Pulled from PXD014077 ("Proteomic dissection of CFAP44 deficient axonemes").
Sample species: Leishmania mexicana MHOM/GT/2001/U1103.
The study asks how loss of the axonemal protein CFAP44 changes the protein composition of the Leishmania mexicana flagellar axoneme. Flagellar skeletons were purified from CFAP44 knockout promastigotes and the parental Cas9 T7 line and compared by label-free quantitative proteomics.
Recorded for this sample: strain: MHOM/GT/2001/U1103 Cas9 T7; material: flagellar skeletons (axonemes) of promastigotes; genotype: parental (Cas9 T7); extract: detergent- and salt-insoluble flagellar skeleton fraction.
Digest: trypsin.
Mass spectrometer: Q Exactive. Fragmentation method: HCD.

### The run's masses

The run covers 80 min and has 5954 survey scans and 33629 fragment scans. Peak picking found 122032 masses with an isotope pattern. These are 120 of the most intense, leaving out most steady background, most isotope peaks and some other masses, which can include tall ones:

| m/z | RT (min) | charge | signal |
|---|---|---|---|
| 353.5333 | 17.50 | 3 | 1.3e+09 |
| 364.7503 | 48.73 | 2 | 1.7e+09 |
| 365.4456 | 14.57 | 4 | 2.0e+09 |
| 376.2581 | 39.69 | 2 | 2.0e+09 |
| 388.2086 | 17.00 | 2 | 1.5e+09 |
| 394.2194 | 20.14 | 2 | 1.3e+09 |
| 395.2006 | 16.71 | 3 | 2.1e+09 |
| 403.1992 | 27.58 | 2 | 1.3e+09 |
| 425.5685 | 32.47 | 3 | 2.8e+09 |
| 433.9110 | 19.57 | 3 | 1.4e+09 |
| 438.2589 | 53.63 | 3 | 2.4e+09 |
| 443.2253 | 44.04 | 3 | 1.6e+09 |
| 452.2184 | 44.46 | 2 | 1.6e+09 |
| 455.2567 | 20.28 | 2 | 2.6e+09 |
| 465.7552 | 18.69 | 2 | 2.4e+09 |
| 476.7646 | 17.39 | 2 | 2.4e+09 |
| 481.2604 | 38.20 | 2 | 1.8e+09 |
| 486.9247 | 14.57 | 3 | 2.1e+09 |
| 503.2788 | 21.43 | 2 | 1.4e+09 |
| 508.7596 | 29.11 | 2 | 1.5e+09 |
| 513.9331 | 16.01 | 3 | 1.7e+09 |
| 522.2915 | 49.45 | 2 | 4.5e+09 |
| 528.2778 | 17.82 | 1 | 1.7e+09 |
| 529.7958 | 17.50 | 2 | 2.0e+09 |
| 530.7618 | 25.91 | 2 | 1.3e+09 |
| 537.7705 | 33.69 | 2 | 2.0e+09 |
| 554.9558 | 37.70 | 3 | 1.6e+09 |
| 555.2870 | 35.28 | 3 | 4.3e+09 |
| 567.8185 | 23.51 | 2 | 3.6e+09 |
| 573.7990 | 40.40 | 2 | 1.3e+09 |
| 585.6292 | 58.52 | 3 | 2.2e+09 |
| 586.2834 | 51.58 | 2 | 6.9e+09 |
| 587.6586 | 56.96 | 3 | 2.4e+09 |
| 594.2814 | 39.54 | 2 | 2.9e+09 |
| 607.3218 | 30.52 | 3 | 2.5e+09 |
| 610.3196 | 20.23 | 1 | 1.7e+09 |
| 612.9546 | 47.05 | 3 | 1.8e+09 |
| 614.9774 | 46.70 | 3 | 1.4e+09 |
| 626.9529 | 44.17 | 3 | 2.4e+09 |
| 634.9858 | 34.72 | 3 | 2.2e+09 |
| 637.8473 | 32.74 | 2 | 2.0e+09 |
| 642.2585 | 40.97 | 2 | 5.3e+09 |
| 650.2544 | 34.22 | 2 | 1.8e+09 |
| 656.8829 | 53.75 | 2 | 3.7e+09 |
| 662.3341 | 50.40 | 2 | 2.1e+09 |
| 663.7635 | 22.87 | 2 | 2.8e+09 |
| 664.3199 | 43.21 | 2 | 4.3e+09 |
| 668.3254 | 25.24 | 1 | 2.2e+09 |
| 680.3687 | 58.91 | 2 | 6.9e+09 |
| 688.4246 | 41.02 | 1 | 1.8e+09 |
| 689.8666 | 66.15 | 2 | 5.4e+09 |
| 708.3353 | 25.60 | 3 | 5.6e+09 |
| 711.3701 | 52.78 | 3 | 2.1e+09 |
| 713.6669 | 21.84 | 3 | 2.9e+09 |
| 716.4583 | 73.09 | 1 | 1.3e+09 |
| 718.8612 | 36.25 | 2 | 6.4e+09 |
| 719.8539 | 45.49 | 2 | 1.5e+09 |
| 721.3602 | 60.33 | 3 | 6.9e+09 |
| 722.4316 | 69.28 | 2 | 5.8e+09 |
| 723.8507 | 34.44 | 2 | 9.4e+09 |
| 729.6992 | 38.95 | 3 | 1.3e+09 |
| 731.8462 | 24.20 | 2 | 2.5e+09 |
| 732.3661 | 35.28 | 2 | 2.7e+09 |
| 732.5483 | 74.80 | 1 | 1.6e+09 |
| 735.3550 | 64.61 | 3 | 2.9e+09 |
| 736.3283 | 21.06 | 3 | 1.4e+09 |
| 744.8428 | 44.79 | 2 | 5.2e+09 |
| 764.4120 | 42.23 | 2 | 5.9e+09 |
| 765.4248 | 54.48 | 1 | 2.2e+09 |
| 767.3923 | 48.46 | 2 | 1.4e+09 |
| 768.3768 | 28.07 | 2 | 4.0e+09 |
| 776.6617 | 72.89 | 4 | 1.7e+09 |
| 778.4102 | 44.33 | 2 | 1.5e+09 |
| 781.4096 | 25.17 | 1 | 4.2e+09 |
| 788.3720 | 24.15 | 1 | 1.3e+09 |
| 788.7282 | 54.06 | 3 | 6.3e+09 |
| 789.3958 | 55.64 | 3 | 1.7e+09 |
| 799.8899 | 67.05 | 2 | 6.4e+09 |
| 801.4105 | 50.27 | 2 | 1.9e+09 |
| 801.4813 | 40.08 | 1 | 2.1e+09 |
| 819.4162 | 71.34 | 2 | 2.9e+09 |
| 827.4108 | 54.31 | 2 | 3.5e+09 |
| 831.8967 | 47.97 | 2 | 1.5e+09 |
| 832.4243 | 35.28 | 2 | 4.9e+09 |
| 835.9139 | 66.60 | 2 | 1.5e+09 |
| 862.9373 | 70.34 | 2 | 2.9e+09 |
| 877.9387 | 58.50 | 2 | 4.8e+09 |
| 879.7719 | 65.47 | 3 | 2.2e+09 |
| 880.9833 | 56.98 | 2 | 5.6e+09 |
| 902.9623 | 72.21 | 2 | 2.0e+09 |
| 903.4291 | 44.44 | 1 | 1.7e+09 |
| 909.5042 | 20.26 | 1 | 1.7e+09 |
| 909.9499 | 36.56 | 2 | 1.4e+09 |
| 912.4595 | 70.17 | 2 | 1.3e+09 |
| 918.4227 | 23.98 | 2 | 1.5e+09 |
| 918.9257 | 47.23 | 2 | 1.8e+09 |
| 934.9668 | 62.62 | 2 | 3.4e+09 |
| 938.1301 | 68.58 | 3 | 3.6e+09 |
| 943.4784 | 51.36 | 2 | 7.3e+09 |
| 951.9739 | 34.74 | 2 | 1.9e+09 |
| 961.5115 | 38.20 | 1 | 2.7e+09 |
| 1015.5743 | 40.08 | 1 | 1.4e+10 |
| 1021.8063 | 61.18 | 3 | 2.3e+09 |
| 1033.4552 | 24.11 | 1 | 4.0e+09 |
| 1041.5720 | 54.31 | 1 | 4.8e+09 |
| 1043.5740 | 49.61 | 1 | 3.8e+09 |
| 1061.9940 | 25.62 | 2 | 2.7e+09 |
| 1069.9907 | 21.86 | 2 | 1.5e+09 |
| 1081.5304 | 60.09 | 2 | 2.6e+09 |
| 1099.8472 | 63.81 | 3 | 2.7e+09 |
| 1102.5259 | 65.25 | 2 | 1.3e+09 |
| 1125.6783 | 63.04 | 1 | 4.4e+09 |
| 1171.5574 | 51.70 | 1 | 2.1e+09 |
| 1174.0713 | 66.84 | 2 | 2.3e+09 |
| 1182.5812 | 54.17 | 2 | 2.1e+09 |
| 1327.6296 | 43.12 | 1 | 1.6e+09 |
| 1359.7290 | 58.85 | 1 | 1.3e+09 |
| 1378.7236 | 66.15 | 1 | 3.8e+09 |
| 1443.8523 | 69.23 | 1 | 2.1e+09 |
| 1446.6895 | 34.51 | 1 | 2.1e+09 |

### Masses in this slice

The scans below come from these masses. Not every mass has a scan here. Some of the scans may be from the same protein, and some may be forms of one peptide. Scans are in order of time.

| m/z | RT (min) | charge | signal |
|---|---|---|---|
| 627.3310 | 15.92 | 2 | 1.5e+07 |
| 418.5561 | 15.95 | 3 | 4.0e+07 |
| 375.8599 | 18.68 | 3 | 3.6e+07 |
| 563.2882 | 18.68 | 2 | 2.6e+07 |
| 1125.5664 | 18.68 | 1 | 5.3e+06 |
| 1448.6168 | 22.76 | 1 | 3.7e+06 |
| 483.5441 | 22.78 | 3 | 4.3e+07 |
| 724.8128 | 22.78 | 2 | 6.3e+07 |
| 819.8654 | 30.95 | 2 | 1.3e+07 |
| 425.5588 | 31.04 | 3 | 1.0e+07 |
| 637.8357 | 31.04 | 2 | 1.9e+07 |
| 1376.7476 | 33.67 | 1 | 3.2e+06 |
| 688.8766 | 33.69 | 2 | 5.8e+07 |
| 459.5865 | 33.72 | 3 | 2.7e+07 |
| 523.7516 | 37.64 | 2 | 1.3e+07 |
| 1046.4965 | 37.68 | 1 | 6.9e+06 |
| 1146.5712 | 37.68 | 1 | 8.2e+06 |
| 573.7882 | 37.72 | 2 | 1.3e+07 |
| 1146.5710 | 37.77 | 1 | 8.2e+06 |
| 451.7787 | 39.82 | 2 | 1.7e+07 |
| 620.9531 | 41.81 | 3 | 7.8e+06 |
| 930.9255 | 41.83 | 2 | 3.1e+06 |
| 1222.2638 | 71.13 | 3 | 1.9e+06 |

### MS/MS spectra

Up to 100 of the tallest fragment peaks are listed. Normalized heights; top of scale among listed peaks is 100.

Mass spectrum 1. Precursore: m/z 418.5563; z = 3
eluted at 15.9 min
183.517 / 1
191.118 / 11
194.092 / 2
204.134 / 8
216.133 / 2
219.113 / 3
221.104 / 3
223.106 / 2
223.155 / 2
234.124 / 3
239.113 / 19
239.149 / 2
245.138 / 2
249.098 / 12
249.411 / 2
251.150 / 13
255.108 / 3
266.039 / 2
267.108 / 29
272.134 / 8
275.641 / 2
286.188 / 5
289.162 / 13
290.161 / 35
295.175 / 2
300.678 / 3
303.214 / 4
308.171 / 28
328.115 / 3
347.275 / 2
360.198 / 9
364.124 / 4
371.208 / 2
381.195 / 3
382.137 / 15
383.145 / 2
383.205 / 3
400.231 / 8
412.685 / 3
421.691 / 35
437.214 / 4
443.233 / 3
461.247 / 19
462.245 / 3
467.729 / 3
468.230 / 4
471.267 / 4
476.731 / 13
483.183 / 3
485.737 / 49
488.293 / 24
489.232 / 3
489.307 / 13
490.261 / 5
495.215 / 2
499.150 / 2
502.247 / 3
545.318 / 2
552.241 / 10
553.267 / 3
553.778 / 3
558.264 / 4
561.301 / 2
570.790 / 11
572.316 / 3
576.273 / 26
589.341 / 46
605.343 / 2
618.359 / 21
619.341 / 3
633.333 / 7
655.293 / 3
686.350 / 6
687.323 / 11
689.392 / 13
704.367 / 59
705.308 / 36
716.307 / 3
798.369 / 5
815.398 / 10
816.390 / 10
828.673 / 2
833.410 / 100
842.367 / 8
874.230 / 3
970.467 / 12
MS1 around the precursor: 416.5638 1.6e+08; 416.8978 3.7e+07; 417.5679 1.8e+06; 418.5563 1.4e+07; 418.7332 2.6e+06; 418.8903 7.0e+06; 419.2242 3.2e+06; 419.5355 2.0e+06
Identified fragments: 303.214 -> y2; 488.293 -> y4; 589.341 -> y5; 295.175 -> y5^2; 704.367 -> y6; 833.410 -> y7; 970.467 -> y8; 485.737 -> y8^2; 570.790 -> y10^2; 286.188 -> y2-NH3; 400.231 -> y3-NH3; 471.267 -> y4-NH3; 572.316 -> y5-NH3; 815.398 -> y7-H2O; 816.390 -> y7-NH3; 476.731 -> y8-H2O^2; 223.155 -> int IH-CO; 239.113 -> int HE-CO; 249.098 -> int HE-H2O; 251.150 -> int IH; 267.108 -> int HE; 308.171 -> int GIH; 364.124 -> int HED-H2O; 382.137 -> int HED; 437.214 -> int GIHE; 443.233 -> int TANR; 483.183 -> int HEDT; 495.215 -> int IHED
Ranked matches:
* LGIHEDTANRK (90%)

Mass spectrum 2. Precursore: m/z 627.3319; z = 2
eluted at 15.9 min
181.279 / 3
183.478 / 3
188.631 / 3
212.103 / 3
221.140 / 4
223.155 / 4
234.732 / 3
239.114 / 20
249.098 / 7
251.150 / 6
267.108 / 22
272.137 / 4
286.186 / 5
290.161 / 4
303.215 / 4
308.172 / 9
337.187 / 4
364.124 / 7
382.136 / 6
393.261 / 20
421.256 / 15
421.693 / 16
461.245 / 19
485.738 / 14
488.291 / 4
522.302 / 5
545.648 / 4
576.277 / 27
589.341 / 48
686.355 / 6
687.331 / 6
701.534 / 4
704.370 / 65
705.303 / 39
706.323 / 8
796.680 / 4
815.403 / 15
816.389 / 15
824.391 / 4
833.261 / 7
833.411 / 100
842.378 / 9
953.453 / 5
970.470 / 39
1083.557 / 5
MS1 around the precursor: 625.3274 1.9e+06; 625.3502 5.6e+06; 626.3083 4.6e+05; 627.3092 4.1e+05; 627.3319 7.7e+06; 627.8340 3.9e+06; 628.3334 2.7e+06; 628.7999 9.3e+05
Same neutral mass as scan 1, in a different charge state and at about the same time. Recurring here: that scan's y2, y4, y5, y6, y7, y8 and y8^2.
Identified fragments: 303.215 -> y2; 488.291 -> y4; 589.341 -> y5; 704.370 -> y6; 833.411 -> y7; 970.470 -> y8; 485.738 -> y8^2; 1083.557 -> y9; 421.256 -> b4; 286.186 -> y2-NH3; 686.355 -> y6-H2O; 815.403 -> y7-H2O; 816.389 -> y7-NH3; 953.453 -> y8-NH3; 393.261 -> a4; 223.155 -> int IH-CO; 239.114 -> int HE-CO; 249.098 -> int HE-H2O; 251.150 -> int IH; 267.108 -> int HE; 308.172 -> int GIH; 364.124 -> int HED-H2O; 382.136 -> int HED
Ranked matches:
* LGIHEDTANRK (99%)

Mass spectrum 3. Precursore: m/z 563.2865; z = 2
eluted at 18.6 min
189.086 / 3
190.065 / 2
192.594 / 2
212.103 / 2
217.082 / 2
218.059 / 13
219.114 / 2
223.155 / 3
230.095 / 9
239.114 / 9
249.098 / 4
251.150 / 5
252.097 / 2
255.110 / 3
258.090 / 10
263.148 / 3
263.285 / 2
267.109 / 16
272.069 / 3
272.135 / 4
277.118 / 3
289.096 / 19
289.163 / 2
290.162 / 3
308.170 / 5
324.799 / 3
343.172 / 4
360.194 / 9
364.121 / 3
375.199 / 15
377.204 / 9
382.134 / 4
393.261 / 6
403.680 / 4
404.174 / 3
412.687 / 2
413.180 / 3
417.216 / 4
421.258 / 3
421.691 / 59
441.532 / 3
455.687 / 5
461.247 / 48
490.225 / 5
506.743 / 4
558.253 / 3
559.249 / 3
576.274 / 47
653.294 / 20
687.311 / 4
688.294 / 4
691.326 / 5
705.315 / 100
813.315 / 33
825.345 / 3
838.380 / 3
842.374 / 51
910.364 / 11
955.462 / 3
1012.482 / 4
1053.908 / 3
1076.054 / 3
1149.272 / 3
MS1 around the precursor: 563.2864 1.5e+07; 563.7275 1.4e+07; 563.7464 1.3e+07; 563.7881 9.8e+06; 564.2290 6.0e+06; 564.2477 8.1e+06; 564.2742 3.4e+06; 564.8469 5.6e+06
Relative to scan 1, this peptide measures about 128.09 Da lighter. Moved by the same mass, divided by the ion's charge: that scan's y5 to 461.247 (y4 here), y6 to 576.274 (y5 here), y7 to 705.315 (y6 here), y8 to 842.374 (y7 here), y8^2 to 421.691 (y7^2 here).
Identified fragments: 289.163 -> y2; 461.247 -> y4; 576.274 -> y5; 705.315 -> y6; 842.374 -> y7; 421.691 -> y7^2; 955.462 -> y8; 1012.482 -> y9; 506.743 -> y9^2; 421.258 -> b4; 272.135 -> y2-NH3; 343.172 -> y3-NH3; 559.249 -> y5-NH3; 687.311 -> y6-H2O; 688.294 -> y6-NH3; 825.345 -> y7-NH3; 412.687 -> y7-H2O^2; 413.180 -> y7-NH3^2; 393.261 -> a4; 223.155 -> int IH-CO; 239.114 -> int HE-CO; 249.098 -> int HE-H2O; 251.150 -> int IH; 267.109 -> int HE; 308.170 -> int GIH; 382.134 -> int HED
Ranked matches:
* LGIHEDTANR (99%)
Apparently also in the isolation window: ESPC[+57.0215]YDAER [z=2] - 217.082 -> b2; 375.199 -> y3; 490.225 -> y4; 653.294 -> y5; 813.315 -> y6

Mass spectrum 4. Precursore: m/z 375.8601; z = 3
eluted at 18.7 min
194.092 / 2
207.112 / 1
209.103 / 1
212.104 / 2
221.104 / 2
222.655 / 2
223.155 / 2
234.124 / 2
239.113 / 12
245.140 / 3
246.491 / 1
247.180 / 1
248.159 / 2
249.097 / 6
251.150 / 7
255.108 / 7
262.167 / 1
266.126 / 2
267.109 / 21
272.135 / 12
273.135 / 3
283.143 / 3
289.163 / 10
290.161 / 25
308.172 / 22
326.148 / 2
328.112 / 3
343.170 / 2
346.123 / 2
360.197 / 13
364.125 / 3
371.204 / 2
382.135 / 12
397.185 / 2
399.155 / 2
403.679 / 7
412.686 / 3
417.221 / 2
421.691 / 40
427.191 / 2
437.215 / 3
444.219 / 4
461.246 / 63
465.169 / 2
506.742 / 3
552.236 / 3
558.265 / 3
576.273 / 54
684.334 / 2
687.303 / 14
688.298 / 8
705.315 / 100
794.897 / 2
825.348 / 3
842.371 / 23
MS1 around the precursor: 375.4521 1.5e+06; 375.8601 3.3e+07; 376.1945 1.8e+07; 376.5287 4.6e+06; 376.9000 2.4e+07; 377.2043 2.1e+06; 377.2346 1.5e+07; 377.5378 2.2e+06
The same neutral mass as scan 3, in a different charge state and at about the same time. The peaks in common include that scan's y2, y4, y5, y6, y7, y7^2 and y9^2.
Identified fragments: 289.163 -> y2; 360.197 -> y3; 461.246 -> y4; 576.273 -> y5; 705.315 -> y6; 842.371 -> y7; 421.691 -> y7^2; 506.742 -> y9^2; 272.135 -> y2-NH3; 343.170 -> y3-NH3; 444.219 -> y4-NH3; 558.265 -> y5-H2O; 687.303 -> y6-H2O; 825.348 -> y7-NH3; 412.686 -> y7-H2O^2; 223.155 -> int IH-CO; 239.113 -> int HE-CO; 249.097 -> int HE-H2O; 251.150 -> int IH; 267.109 -> int HE; 308.172 -> int GIH; 328.112 -> int EDT-H2O; 346.123 -> int EDT; 364.125 -> int HED-H2O; 382.135 -> int HED; 437.215 -> int GIHE
Ranked matches:
* LGIHEDTANR (99%)

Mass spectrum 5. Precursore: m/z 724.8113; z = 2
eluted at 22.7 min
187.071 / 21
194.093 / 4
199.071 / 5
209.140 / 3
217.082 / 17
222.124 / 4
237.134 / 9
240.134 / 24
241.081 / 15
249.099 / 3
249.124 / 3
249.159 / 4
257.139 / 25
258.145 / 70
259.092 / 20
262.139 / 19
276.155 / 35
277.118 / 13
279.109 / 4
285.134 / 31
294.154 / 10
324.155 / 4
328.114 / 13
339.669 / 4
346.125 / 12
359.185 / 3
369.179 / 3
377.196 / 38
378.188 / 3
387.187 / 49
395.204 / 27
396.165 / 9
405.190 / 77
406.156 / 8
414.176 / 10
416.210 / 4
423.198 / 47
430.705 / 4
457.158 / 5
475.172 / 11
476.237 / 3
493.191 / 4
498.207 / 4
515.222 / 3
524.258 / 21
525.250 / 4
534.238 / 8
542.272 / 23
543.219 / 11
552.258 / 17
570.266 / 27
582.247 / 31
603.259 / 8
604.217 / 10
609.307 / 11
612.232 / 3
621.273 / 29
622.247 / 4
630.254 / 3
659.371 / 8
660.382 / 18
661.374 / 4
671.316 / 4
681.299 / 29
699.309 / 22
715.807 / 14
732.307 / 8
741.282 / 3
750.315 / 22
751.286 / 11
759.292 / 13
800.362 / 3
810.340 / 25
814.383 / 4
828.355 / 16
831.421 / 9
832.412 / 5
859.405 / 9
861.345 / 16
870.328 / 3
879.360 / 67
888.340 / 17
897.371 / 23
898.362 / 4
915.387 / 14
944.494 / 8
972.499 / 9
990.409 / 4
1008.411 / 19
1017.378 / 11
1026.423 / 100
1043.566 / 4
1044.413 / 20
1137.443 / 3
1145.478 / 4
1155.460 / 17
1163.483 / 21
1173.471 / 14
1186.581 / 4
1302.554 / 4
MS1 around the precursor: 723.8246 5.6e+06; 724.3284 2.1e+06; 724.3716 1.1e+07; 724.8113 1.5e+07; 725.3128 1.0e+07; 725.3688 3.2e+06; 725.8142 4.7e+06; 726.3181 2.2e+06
Identified fragments: 276.155 -> y2; 534.238 -> y4; 621.273 -> y5; 750.315 -> y6; 879.360 -> y7; 1026.423 -> y8; 1163.483 -> y9; 582.247 -> y9^2; 187.071 -> b2; 423.198 -> b4; 570.266 -> b5; 699.309 -> b6; 828.355 -> b7; 915.387 -> b8; 1173.471 -> b10; 387.187 -> y3-H2O; 603.259 -> y5-H2O; 732.307 -> y6-H2O; 861.345 -> y7-H2O; 1008.411 -> y8-H2O; 1145.478 -> y9-H2O; 1302.554 -> y11-NH3; 405.190 -> b4-H2O; 552.258 -> b5-H2O; 681.299 -> b6-H2O; 810.340 -> b7-H2O; 897.371 -> b8-H2O; 1155.460 -> b10-H2O; 258.145 -> a3; 395.204 -> a4; 542.272 -> a5; 671.316 -> a6; 800.362 -> a7; 715.807 -> prec-H2O^2; 199.071 -> int ES-H2O; 209.140 -> int VH-CO; 217.082 -> int ES; 237.134 -> int VH; 241.081 -> int EE-H2O; 249.124 -> int FE-CO; 257.139 -> int HF-CO; 259.092 -> int EE; 277.118 -> int FE; 285.134 -> int HF; 294.154 -> int GVH; 328.114 -> int EES-H2O; 346.125 -> int EES; 396.165 -> int HFE-H2O; 414.176 -> int HFE; 493.191 -> int FEES; 543.219 -> int HFEE
Ranked matches:
* EGVHFEESEEEK (99%)

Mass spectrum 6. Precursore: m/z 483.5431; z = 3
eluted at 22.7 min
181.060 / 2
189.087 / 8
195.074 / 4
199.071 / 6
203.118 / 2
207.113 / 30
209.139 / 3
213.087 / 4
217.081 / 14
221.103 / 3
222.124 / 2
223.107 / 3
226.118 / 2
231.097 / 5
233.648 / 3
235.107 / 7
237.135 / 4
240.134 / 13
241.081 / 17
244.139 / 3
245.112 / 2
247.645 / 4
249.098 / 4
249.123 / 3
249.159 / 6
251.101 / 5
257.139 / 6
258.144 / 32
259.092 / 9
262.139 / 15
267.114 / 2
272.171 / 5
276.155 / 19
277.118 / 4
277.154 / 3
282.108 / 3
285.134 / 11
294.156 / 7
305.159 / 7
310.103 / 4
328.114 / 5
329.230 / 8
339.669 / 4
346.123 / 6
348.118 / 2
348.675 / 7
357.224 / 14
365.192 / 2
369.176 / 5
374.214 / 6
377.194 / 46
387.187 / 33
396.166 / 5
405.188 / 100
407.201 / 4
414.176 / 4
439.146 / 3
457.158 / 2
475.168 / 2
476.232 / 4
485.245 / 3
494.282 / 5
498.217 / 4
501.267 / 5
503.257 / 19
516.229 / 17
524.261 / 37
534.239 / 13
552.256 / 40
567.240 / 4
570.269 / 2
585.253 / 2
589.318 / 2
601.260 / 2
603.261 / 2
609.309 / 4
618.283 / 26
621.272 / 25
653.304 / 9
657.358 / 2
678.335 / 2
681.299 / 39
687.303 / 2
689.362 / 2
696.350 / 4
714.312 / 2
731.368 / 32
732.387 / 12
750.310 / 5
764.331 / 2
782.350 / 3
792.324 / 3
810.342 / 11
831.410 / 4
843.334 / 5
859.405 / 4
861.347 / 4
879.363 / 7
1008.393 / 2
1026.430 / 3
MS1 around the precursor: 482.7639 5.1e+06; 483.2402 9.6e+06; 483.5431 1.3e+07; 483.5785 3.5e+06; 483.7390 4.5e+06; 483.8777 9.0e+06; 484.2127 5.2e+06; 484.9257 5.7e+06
Same neutral mass as scan 5, at another charge and at about the same time. Shared peaks include that scan's b5, y2, y4, y5, y6, y7 and y8.
Identified fragments: 276.155 -> y2; 534.239 -> y4; 621.272 -> y5; 750.310 -> y6; 879.363 -> y7; 1026.430 -> y8; 570.269 -> b5; 387.187 -> y3-H2O; 516.229 -> y4-H2O; 603.261 -> y5-H2O; 861.347 -> y7-H2O; 405.188 -> b4-H2O; 552.256 -> b5-H2O; 681.299 -> b6-H2O; 810.342 -> b7-H2O; 258.144 -> a3; 294.156 -> int GVH; 328.114 -> int EES-H2O; 346.123 -> int EES; 396.166 -> int HFE-H2O; 414.176 -> int HFE; 475.168 -> int EESE
Ranked matches:
* EGVHFEESEEEK (99%)
Apparently also in the isolation window: AYLDEQAR [z=2] - 235.107 -> b2; 374.214 -> y3; 503.257 -> y4; 618.283 -> y5; 731.368 -> y6

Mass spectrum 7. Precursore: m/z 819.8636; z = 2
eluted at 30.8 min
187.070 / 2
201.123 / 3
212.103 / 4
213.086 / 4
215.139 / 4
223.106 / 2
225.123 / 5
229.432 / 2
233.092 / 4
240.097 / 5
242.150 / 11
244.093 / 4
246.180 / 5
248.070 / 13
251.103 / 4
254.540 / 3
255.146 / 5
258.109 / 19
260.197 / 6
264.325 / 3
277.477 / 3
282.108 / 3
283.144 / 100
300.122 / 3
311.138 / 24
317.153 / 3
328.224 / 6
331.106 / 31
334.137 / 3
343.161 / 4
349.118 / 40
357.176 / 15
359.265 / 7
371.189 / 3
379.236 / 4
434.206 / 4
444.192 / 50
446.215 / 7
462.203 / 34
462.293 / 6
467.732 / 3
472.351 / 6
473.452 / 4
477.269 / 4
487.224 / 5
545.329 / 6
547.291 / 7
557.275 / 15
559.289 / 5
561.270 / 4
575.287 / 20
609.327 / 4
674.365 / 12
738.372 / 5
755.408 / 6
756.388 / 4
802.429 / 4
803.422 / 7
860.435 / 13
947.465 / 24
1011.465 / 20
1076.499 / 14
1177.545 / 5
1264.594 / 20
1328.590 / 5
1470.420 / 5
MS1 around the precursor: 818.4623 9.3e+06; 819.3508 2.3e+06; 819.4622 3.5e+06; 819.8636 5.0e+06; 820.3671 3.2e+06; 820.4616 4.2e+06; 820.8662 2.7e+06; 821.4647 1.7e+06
Identified fragments: 260.197 -> y2; 462.293 -> y4; 609.327 -> y5; 738.372 -> y6; 434.206 -> y7^2; 1011.465 -> y9; 1328.590 -> y12; 311.138 -> b2; 545.329 -> y5-CH4SO; 860.435 -> y8-CH4SO; 947.465 -> y9-CH4SO; 1264.594 -> y12-CH4SO; 283.144 -> a2
Ranked matches:
* FYSTESGEEM[+15.9949]TTLK (99%)

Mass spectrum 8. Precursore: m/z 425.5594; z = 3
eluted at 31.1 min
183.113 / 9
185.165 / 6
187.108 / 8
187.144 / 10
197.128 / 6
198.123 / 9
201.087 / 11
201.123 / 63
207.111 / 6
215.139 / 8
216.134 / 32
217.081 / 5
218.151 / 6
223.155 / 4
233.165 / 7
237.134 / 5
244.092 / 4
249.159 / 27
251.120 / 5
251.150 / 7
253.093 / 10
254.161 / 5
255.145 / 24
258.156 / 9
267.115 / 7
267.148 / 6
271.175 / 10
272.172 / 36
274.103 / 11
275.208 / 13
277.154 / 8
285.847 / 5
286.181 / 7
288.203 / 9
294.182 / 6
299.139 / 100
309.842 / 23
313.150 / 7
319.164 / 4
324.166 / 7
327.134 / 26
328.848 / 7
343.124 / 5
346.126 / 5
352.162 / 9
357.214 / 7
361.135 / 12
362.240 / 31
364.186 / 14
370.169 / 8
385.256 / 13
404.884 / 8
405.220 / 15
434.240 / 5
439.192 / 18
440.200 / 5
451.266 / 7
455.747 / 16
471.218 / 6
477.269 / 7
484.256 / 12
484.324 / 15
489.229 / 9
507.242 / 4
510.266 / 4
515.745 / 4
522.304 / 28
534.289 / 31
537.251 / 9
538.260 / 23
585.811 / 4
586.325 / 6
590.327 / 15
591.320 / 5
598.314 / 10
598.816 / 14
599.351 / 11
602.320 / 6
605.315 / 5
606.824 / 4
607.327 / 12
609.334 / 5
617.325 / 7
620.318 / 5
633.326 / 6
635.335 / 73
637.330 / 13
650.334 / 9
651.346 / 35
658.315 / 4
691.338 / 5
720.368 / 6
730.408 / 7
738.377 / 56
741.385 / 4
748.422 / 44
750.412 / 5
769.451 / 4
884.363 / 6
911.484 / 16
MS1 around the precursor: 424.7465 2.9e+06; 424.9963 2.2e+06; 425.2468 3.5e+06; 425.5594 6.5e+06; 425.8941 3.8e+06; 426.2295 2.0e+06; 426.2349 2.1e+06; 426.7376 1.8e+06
Identified fragments: 275.208 -> y2; 362.240 -> y3; 477.269 -> y4; 534.289 -> y5; 635.335 -> y6; 748.422 -> y7; 911.484 -> y8; 201.123 -> b2; 364.186 -> b3; 741.385 -> b6; 617.325 -> y6-H2O; 730.408 -> y7-H2O; 585.811 -> y10-NH3^2; 183.113 -> b2-H2O; 274.103 -> int TGD; 361.135 -> int TGDS
Ranked matches:
* SIYYITGDSKK (99%)

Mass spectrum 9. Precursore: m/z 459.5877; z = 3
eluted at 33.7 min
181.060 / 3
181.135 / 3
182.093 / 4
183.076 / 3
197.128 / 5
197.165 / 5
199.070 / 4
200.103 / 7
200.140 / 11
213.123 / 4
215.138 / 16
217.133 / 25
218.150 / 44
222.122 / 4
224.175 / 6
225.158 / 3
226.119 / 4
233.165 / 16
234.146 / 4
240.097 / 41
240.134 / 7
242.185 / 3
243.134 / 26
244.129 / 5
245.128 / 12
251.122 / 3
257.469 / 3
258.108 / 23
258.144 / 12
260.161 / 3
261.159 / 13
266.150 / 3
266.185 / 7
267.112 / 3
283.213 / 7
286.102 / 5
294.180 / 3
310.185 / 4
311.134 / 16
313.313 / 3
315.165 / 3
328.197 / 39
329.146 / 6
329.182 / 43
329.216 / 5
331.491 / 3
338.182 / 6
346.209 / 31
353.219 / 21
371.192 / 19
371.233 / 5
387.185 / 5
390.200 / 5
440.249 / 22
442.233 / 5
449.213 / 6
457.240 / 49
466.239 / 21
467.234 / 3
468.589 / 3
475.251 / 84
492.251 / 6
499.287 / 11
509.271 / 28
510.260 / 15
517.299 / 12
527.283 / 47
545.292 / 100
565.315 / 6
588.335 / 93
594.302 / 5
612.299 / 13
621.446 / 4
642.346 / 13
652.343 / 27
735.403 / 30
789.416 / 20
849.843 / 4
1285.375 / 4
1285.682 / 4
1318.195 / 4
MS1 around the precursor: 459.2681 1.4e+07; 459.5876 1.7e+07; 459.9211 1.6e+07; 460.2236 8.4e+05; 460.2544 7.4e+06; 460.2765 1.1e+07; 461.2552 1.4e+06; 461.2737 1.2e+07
Identified fragments: 218.150 -> y2; 346.209 -> y3; 475.251 -> y4; 588.335 -> y5; 735.403 -> y6; 242.185 -> b2; 371.233 -> b3; 545.292 -> b5; 642.346 -> b6; 789.416 -> b7; 200.140 -> y2-H2O; 328.197 -> y3-H2O; 329.182 -> y3-NH3; 457.240 -> y4-H2O; 224.175 -> b2-H2O; 225.158 -> b2-NH3; 353.219 -> b3-H2O; 440.249 -> b4-H2O; 527.283 -> b5-H2O; 517.299 -> a5; 200.103 -> int QA; 215.138 -> int LE-CO; 217.133 -> int PF-CO; 233.165 -> int FI-CO; 240.097 -> int EQ-H2O; 243.134 -> int LE; 245.128 -> int PF; 258.108 -> int EQ; 261.159 -> int FI; 311.134 -> int EQA-H2O; 329.146 -> int EQA; 371.192 -> int IEQ; 390.200 -> int FIE; 442.233 -> int IEQA
Ranked matches:
* KLESSPFIEQAK (99%)

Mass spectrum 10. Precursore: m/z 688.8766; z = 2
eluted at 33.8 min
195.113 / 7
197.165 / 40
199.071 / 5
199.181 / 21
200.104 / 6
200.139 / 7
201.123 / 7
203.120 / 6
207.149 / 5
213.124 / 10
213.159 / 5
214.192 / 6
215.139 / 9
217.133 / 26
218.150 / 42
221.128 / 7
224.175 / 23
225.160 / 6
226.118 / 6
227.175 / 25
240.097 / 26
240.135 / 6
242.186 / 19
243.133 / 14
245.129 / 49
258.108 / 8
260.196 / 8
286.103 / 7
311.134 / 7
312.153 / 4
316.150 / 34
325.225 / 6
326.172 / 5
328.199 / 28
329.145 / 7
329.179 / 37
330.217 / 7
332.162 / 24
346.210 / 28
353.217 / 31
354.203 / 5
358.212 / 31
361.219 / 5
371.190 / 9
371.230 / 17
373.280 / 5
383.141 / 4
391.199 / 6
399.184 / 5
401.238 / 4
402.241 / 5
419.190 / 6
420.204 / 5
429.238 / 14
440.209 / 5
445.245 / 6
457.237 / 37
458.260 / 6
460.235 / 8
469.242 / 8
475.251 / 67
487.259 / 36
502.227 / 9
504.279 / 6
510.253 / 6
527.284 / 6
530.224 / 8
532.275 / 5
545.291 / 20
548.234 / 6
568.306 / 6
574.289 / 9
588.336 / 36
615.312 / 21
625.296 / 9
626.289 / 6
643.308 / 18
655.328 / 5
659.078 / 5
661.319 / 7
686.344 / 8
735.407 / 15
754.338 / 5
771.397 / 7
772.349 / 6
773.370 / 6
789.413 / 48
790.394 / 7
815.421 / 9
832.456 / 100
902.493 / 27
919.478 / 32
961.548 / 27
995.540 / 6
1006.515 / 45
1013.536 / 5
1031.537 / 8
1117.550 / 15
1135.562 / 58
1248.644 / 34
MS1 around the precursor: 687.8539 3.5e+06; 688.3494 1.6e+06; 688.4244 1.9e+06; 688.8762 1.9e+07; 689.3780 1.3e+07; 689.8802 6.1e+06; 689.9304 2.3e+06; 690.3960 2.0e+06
Same neutral mass as scan 9, at another charge and at about the same time. Shared peaks include scan 9's b3, b5, b7, y2, y3, y4, y5 and y6.
Identified fragments: 218.150 -> y2; 346.210 -> y3; 475.251 -> y4; 588.336 -> y5; 735.407 -> y6; 832.456 -> y7; 919.478 -> y8; 1006.515 -> y9; 1135.562 -> y10; 1248.644 -> y11; 242.186 -> b2; 371.230 -> b3; 458.260 -> b4; 545.291 -> b5; 789.413 -> b7; 902.493 -> b8; 1031.537 -> b9; 200.139 -> y2-H2O; 201.123 -> y2-NH3; 328.199 -> y3-H2O; 329.179 -> y3-NH3; 457.237 -> y4-H2O; 815.421 -> y7-NH3; 1117.550 -> y10-H2O; 224.175 -> b2-H2O; 225.160 -> b2-NH3; 353.217 -> b3-H2O; 354.203 -> b3-NH3; 527.284 -> b5-H2O; 771.397 -> b7-H2O; 1013.536 -> b9-H2O; 214.192 -> a2; 200.104 -> int QA; 215.139 -> int LE-CO; 217.133 -> int PF-CO; 240.097 -> int EQ-H2O; 243.133 -> int LE; 245.129 -> int PF; 258.108 -> int EQ; 311.134 -> int EQA-H2O; 329.145 -> int EQA; 332.162 -> int SPF; 358.212 -> int PFI; 371.190 -> int IEQ; 419.190 -> int SSPF; 445.245 -> int SPFI; 615.312 -> int PFIEQ
Ranked matches:
* KLESSPFIEQAK (99%)

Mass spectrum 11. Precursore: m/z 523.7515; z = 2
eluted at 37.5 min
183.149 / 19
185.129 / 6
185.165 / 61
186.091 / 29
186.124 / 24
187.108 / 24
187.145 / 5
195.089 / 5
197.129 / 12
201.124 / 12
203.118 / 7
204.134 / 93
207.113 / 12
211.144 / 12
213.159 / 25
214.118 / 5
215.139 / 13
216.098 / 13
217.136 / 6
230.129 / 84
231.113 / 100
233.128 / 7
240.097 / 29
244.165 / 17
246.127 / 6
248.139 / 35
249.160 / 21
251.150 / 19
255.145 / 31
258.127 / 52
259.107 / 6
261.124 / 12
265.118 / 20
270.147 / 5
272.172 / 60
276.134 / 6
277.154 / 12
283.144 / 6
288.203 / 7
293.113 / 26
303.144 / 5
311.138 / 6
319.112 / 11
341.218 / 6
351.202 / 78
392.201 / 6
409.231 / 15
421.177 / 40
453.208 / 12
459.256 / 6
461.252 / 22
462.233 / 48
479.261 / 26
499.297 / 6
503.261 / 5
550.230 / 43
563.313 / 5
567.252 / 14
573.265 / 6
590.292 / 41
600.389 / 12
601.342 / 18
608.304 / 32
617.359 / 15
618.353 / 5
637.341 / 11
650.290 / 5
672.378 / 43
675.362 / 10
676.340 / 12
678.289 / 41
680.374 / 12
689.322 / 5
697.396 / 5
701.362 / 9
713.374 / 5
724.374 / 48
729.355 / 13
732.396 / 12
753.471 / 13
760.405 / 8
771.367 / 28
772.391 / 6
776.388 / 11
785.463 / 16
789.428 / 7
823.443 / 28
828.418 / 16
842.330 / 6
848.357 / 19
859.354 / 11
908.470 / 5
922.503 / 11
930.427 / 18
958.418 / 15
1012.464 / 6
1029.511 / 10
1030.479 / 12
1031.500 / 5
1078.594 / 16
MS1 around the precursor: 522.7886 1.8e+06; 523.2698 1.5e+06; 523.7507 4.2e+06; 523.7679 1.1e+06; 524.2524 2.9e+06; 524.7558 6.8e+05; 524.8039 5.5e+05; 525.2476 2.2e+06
Identified fragments: 204.134 -> y2; 351.202 -> y3; 479.261 -> y4; 608.304 -> y5; 771.367 -> y6; 276.134 -> b2; 186.124 -> y2-H2O; 187.108 -> y2-NH3; 461.252 -> y4-H2O; 462.233 -> y4-NH3; 590.292 -> y5-H2O; 258.127 -> b2-H2O; 259.107 -> b2-NH3; 550.230 -> b4-H2O; 678.289 -> b5-H2O; 248.139 -> a2
Ranked matches:
* QFYEQFGK (99%)

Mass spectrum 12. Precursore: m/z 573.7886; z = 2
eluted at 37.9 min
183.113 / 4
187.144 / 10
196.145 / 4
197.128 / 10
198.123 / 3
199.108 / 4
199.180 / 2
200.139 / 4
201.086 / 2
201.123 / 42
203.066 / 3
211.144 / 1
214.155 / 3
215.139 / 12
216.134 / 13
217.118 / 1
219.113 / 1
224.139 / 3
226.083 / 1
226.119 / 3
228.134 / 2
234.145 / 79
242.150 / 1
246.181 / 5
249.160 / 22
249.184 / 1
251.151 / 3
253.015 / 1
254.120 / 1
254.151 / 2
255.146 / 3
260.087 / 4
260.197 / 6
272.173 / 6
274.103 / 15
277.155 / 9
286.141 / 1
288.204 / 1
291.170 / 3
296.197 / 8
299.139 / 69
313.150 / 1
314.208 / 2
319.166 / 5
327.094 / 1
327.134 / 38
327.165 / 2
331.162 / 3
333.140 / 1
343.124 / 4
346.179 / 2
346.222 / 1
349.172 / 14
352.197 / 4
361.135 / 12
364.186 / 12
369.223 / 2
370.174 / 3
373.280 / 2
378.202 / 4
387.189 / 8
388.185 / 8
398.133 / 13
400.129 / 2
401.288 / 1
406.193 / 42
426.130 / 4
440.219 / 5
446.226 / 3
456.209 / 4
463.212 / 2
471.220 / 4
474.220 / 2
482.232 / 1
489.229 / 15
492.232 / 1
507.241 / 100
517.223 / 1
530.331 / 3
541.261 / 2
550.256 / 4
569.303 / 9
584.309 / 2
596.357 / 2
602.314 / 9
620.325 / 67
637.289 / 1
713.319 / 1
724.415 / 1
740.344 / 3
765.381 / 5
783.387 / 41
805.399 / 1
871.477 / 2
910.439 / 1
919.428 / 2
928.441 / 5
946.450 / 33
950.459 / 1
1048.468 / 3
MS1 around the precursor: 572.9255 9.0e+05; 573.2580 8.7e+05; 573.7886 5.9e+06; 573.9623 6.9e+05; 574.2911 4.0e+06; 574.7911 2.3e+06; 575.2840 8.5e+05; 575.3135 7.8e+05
Relative to scan 8, this peptide measures about 128.09 Da lighter. The peaks in common include scan 8's b2 and b3. Moved by the same mass: that scan's y3 to 234.145 (y2 here), y4 to 349.172 (y3 here), y5 to 406.193 (y4 here), y6 to 507.241 (y5 here), y7 to 620.325 (y6 here).
Identified fragments: 234.145 -> y2; 349.172 -> y3; 406.193 -> y4; 507.241 -> y5; 254.120 -> y5^2; 620.325 -> y6; 783.387 -> y7; 946.450 -> y8; 201.123 -> b2; 364.186 -> b3; 216.134 -> y2-H2O; 217.118 -> y2-NH3; 331.162 -> y3-H2O; 388.185 -> y4-H2O; 489.229 -> y5-H2O; 602.314 -> y6-H2O; 765.381 -> y7-H2O; 928.441 -> y8-H2O; 183.113 -> b2-H2O; 346.179 -> b3-H2O; 187.144 -> int IT-CO; 197.128 -> int IT-H2O; 203.066 -> int DS; 215.139 -> int IT; 249.160 -> int IY-CO; 260.087 -> int GDS; 274.103 -> int TGD; 277.155 -> int IY; 299.139 -> int YY-CO; 327.134 -> int YY; 361.135 -> int TGDS; 378.202 -> int YIT; 387.189 -> int ITGD; 440.219 -> int IYY; 541.261 -> int YYIT
Ranked matches:
* SIYYITGDSK (99%)

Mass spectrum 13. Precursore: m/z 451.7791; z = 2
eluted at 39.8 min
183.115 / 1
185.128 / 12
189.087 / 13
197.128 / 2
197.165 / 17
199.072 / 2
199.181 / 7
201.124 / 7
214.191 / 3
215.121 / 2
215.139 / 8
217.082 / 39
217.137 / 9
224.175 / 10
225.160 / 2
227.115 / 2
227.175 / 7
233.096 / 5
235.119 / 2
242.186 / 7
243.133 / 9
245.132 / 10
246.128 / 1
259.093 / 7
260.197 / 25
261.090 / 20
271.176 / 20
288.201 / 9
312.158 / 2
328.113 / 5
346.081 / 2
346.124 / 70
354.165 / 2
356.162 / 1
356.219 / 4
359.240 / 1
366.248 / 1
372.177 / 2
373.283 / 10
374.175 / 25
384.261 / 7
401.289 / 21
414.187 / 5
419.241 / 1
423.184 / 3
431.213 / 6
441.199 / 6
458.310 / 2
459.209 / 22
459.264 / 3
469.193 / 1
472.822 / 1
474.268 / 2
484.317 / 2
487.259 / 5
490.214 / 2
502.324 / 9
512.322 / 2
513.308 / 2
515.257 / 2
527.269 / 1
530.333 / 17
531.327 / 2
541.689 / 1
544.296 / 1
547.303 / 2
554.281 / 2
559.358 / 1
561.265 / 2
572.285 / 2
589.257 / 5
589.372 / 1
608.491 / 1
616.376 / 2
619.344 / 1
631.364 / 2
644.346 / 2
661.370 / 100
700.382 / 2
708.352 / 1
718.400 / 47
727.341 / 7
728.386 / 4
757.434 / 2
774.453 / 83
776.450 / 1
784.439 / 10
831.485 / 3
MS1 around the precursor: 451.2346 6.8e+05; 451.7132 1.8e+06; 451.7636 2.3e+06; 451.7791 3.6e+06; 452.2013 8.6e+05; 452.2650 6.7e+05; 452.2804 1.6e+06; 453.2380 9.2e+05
Identified fragments: 288.201 -> y2; 401.289 -> y3; 530.333 -> y4; 661.370 -> y5; 774.453 -> y6; 242.186 -> b2; 271.176 -> y2-NH3; 384.261 -> y3-NH3; 512.322 -> y4-H2O; 513.308 -> y4-NH3; 644.346 -> y5-NH3; 757.434 -> y6-NH3; 224.175 -> b2-H2O; 225.160 -> b2-NH3; 214.191 -> a2; 356.162 -> int LME-H2O; 356.219 -> int ELL; 374.175 -> int LME; 487.259 -> int LMEL
Ranked matches:
* KLMELLR (99%)

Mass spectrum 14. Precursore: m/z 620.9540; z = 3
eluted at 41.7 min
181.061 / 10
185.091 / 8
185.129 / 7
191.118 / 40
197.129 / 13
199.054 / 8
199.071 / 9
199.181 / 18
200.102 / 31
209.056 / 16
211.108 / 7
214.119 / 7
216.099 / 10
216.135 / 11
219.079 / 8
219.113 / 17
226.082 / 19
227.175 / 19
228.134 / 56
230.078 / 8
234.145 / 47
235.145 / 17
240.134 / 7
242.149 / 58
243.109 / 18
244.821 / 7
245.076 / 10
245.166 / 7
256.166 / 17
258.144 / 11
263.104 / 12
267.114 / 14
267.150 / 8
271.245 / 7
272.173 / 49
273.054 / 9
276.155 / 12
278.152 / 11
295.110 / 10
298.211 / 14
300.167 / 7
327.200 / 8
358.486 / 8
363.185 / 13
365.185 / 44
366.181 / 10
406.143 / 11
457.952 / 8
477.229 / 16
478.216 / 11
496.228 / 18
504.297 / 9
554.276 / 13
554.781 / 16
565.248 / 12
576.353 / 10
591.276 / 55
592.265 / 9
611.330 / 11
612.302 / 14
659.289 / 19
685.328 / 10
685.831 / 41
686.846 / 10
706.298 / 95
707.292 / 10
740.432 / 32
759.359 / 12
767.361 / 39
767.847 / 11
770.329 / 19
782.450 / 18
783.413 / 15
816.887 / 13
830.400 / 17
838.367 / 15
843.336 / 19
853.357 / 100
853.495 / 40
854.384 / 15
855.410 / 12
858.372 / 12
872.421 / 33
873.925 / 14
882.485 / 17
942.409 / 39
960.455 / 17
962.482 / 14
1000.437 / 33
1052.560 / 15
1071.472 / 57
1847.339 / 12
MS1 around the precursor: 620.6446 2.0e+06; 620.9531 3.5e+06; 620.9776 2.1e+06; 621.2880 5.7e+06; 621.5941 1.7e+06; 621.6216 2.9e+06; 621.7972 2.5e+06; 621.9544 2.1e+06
Identified fragments: 234.145 -> y2; 365.185 -> y3; 496.228 -> y4; 659.289 -> y5; 243.109 -> b2; 872.421 -> b8; 216.135 -> y2-H2O; 478.216 -> y4-H2O; 226.082 -> b2-NH3
Ranked matches:
* NQALRDSSMAQYMMSK (90%)

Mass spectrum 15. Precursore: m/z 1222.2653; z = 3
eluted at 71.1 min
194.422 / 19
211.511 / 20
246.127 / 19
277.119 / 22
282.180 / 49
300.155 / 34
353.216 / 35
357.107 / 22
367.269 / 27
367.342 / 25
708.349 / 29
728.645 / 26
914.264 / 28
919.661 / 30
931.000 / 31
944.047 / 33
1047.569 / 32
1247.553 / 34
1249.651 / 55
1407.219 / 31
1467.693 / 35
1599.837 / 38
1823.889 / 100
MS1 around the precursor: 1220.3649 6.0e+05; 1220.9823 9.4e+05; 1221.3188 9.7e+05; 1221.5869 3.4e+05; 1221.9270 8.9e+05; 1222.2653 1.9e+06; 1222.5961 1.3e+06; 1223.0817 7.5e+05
Identified fragments: none
Ranked matches: none found

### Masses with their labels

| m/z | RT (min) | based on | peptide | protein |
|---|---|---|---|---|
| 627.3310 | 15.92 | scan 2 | LGIHEDTANRK | Heat shock protein 83-1 (E9B3L2) |
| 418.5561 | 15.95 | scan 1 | LGIHEDTANRK | Heat shock protein 83-1 (E9B3L2) |
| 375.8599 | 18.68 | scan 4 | LGIHEDTANR | Heat shock protein 83-1 (E9B3L2) |
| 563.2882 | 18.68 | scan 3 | LGIHEDTANR | Heat shock protein 83-1 (E9B3L2) |
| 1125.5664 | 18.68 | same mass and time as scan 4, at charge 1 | LGIHEDTANR | Heat shock protein 83-1 (E9B3L2) |
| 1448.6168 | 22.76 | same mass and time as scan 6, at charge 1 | EGVHFEESEEEK | Heat shock protein 83-1 (E9B3L2) |
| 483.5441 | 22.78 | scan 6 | EGVHFEESEEEK | Heat shock protein 83-1 (E9B3L2) |
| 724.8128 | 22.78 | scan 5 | EGVHFEESEEEK | Heat shock protein 83-1 (E9B3L2) |
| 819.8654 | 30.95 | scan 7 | FYSTESGEEM[+15.9949]TTLK | Heat shock protein 83-1 (E9B3L2) |
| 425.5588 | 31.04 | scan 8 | SIYYITGDSKK | Heat shock protein 83-1 (E9B3L2) |
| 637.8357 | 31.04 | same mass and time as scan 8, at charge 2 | SIYYITGDSKK | Heat shock protein 83-1 (E9B3L2) |
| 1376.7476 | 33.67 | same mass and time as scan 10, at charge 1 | KLESSPFIEQAK | Heat shock protein 83-1 (E9B3L2) |
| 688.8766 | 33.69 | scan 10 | KLESSPFIEQAK | Heat shock protein 83-1 (E9B3L2) |
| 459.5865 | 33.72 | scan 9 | KLESSPFIEQAK | Heat shock protein 83-1 (E9B3L2) |
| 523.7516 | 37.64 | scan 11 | QFYEQFGK | Heat shock protein 83-1 (E9B3L2) |
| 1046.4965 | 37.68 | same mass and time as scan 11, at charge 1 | QFYEQFGK | Heat shock protein 83-1 (E9B3L2) |
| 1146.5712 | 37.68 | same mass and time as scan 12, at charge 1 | SIYYITGDSK | Heat shock protein 83-1 (E9B3L2) |
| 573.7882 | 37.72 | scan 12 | SIYYITGDSK | Heat shock protein 83-1 (E9B3L2) |
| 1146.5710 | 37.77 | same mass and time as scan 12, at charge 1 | SIYYITGDSK | Heat shock protein 83-1 (E9B3L2) |
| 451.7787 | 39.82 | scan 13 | KLMELLR | Heat shock protein 83-1 (E9B3L2) |
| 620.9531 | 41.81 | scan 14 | NQALRDSSMAQYMMSK | Heat shock protein 83-1 (E9B3L2) |
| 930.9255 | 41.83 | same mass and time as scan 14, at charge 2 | NQALRDSSMAQYMMSK | Heat shock protein 83-1 (E9B3L2) |
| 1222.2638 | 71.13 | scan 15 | no label | - |

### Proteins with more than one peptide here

- Scans 1, 2, 3, 4, 5, 6, 7, 8, 9, 10, 11, 12, 13 and 14: 10 peptides of Heat shock protein 83-1 (LMXM_32_0312, E9B3L2). These scans cover residues 408-415, 419-450, 462-484, 519-530 and 588-603 of its 701 residues.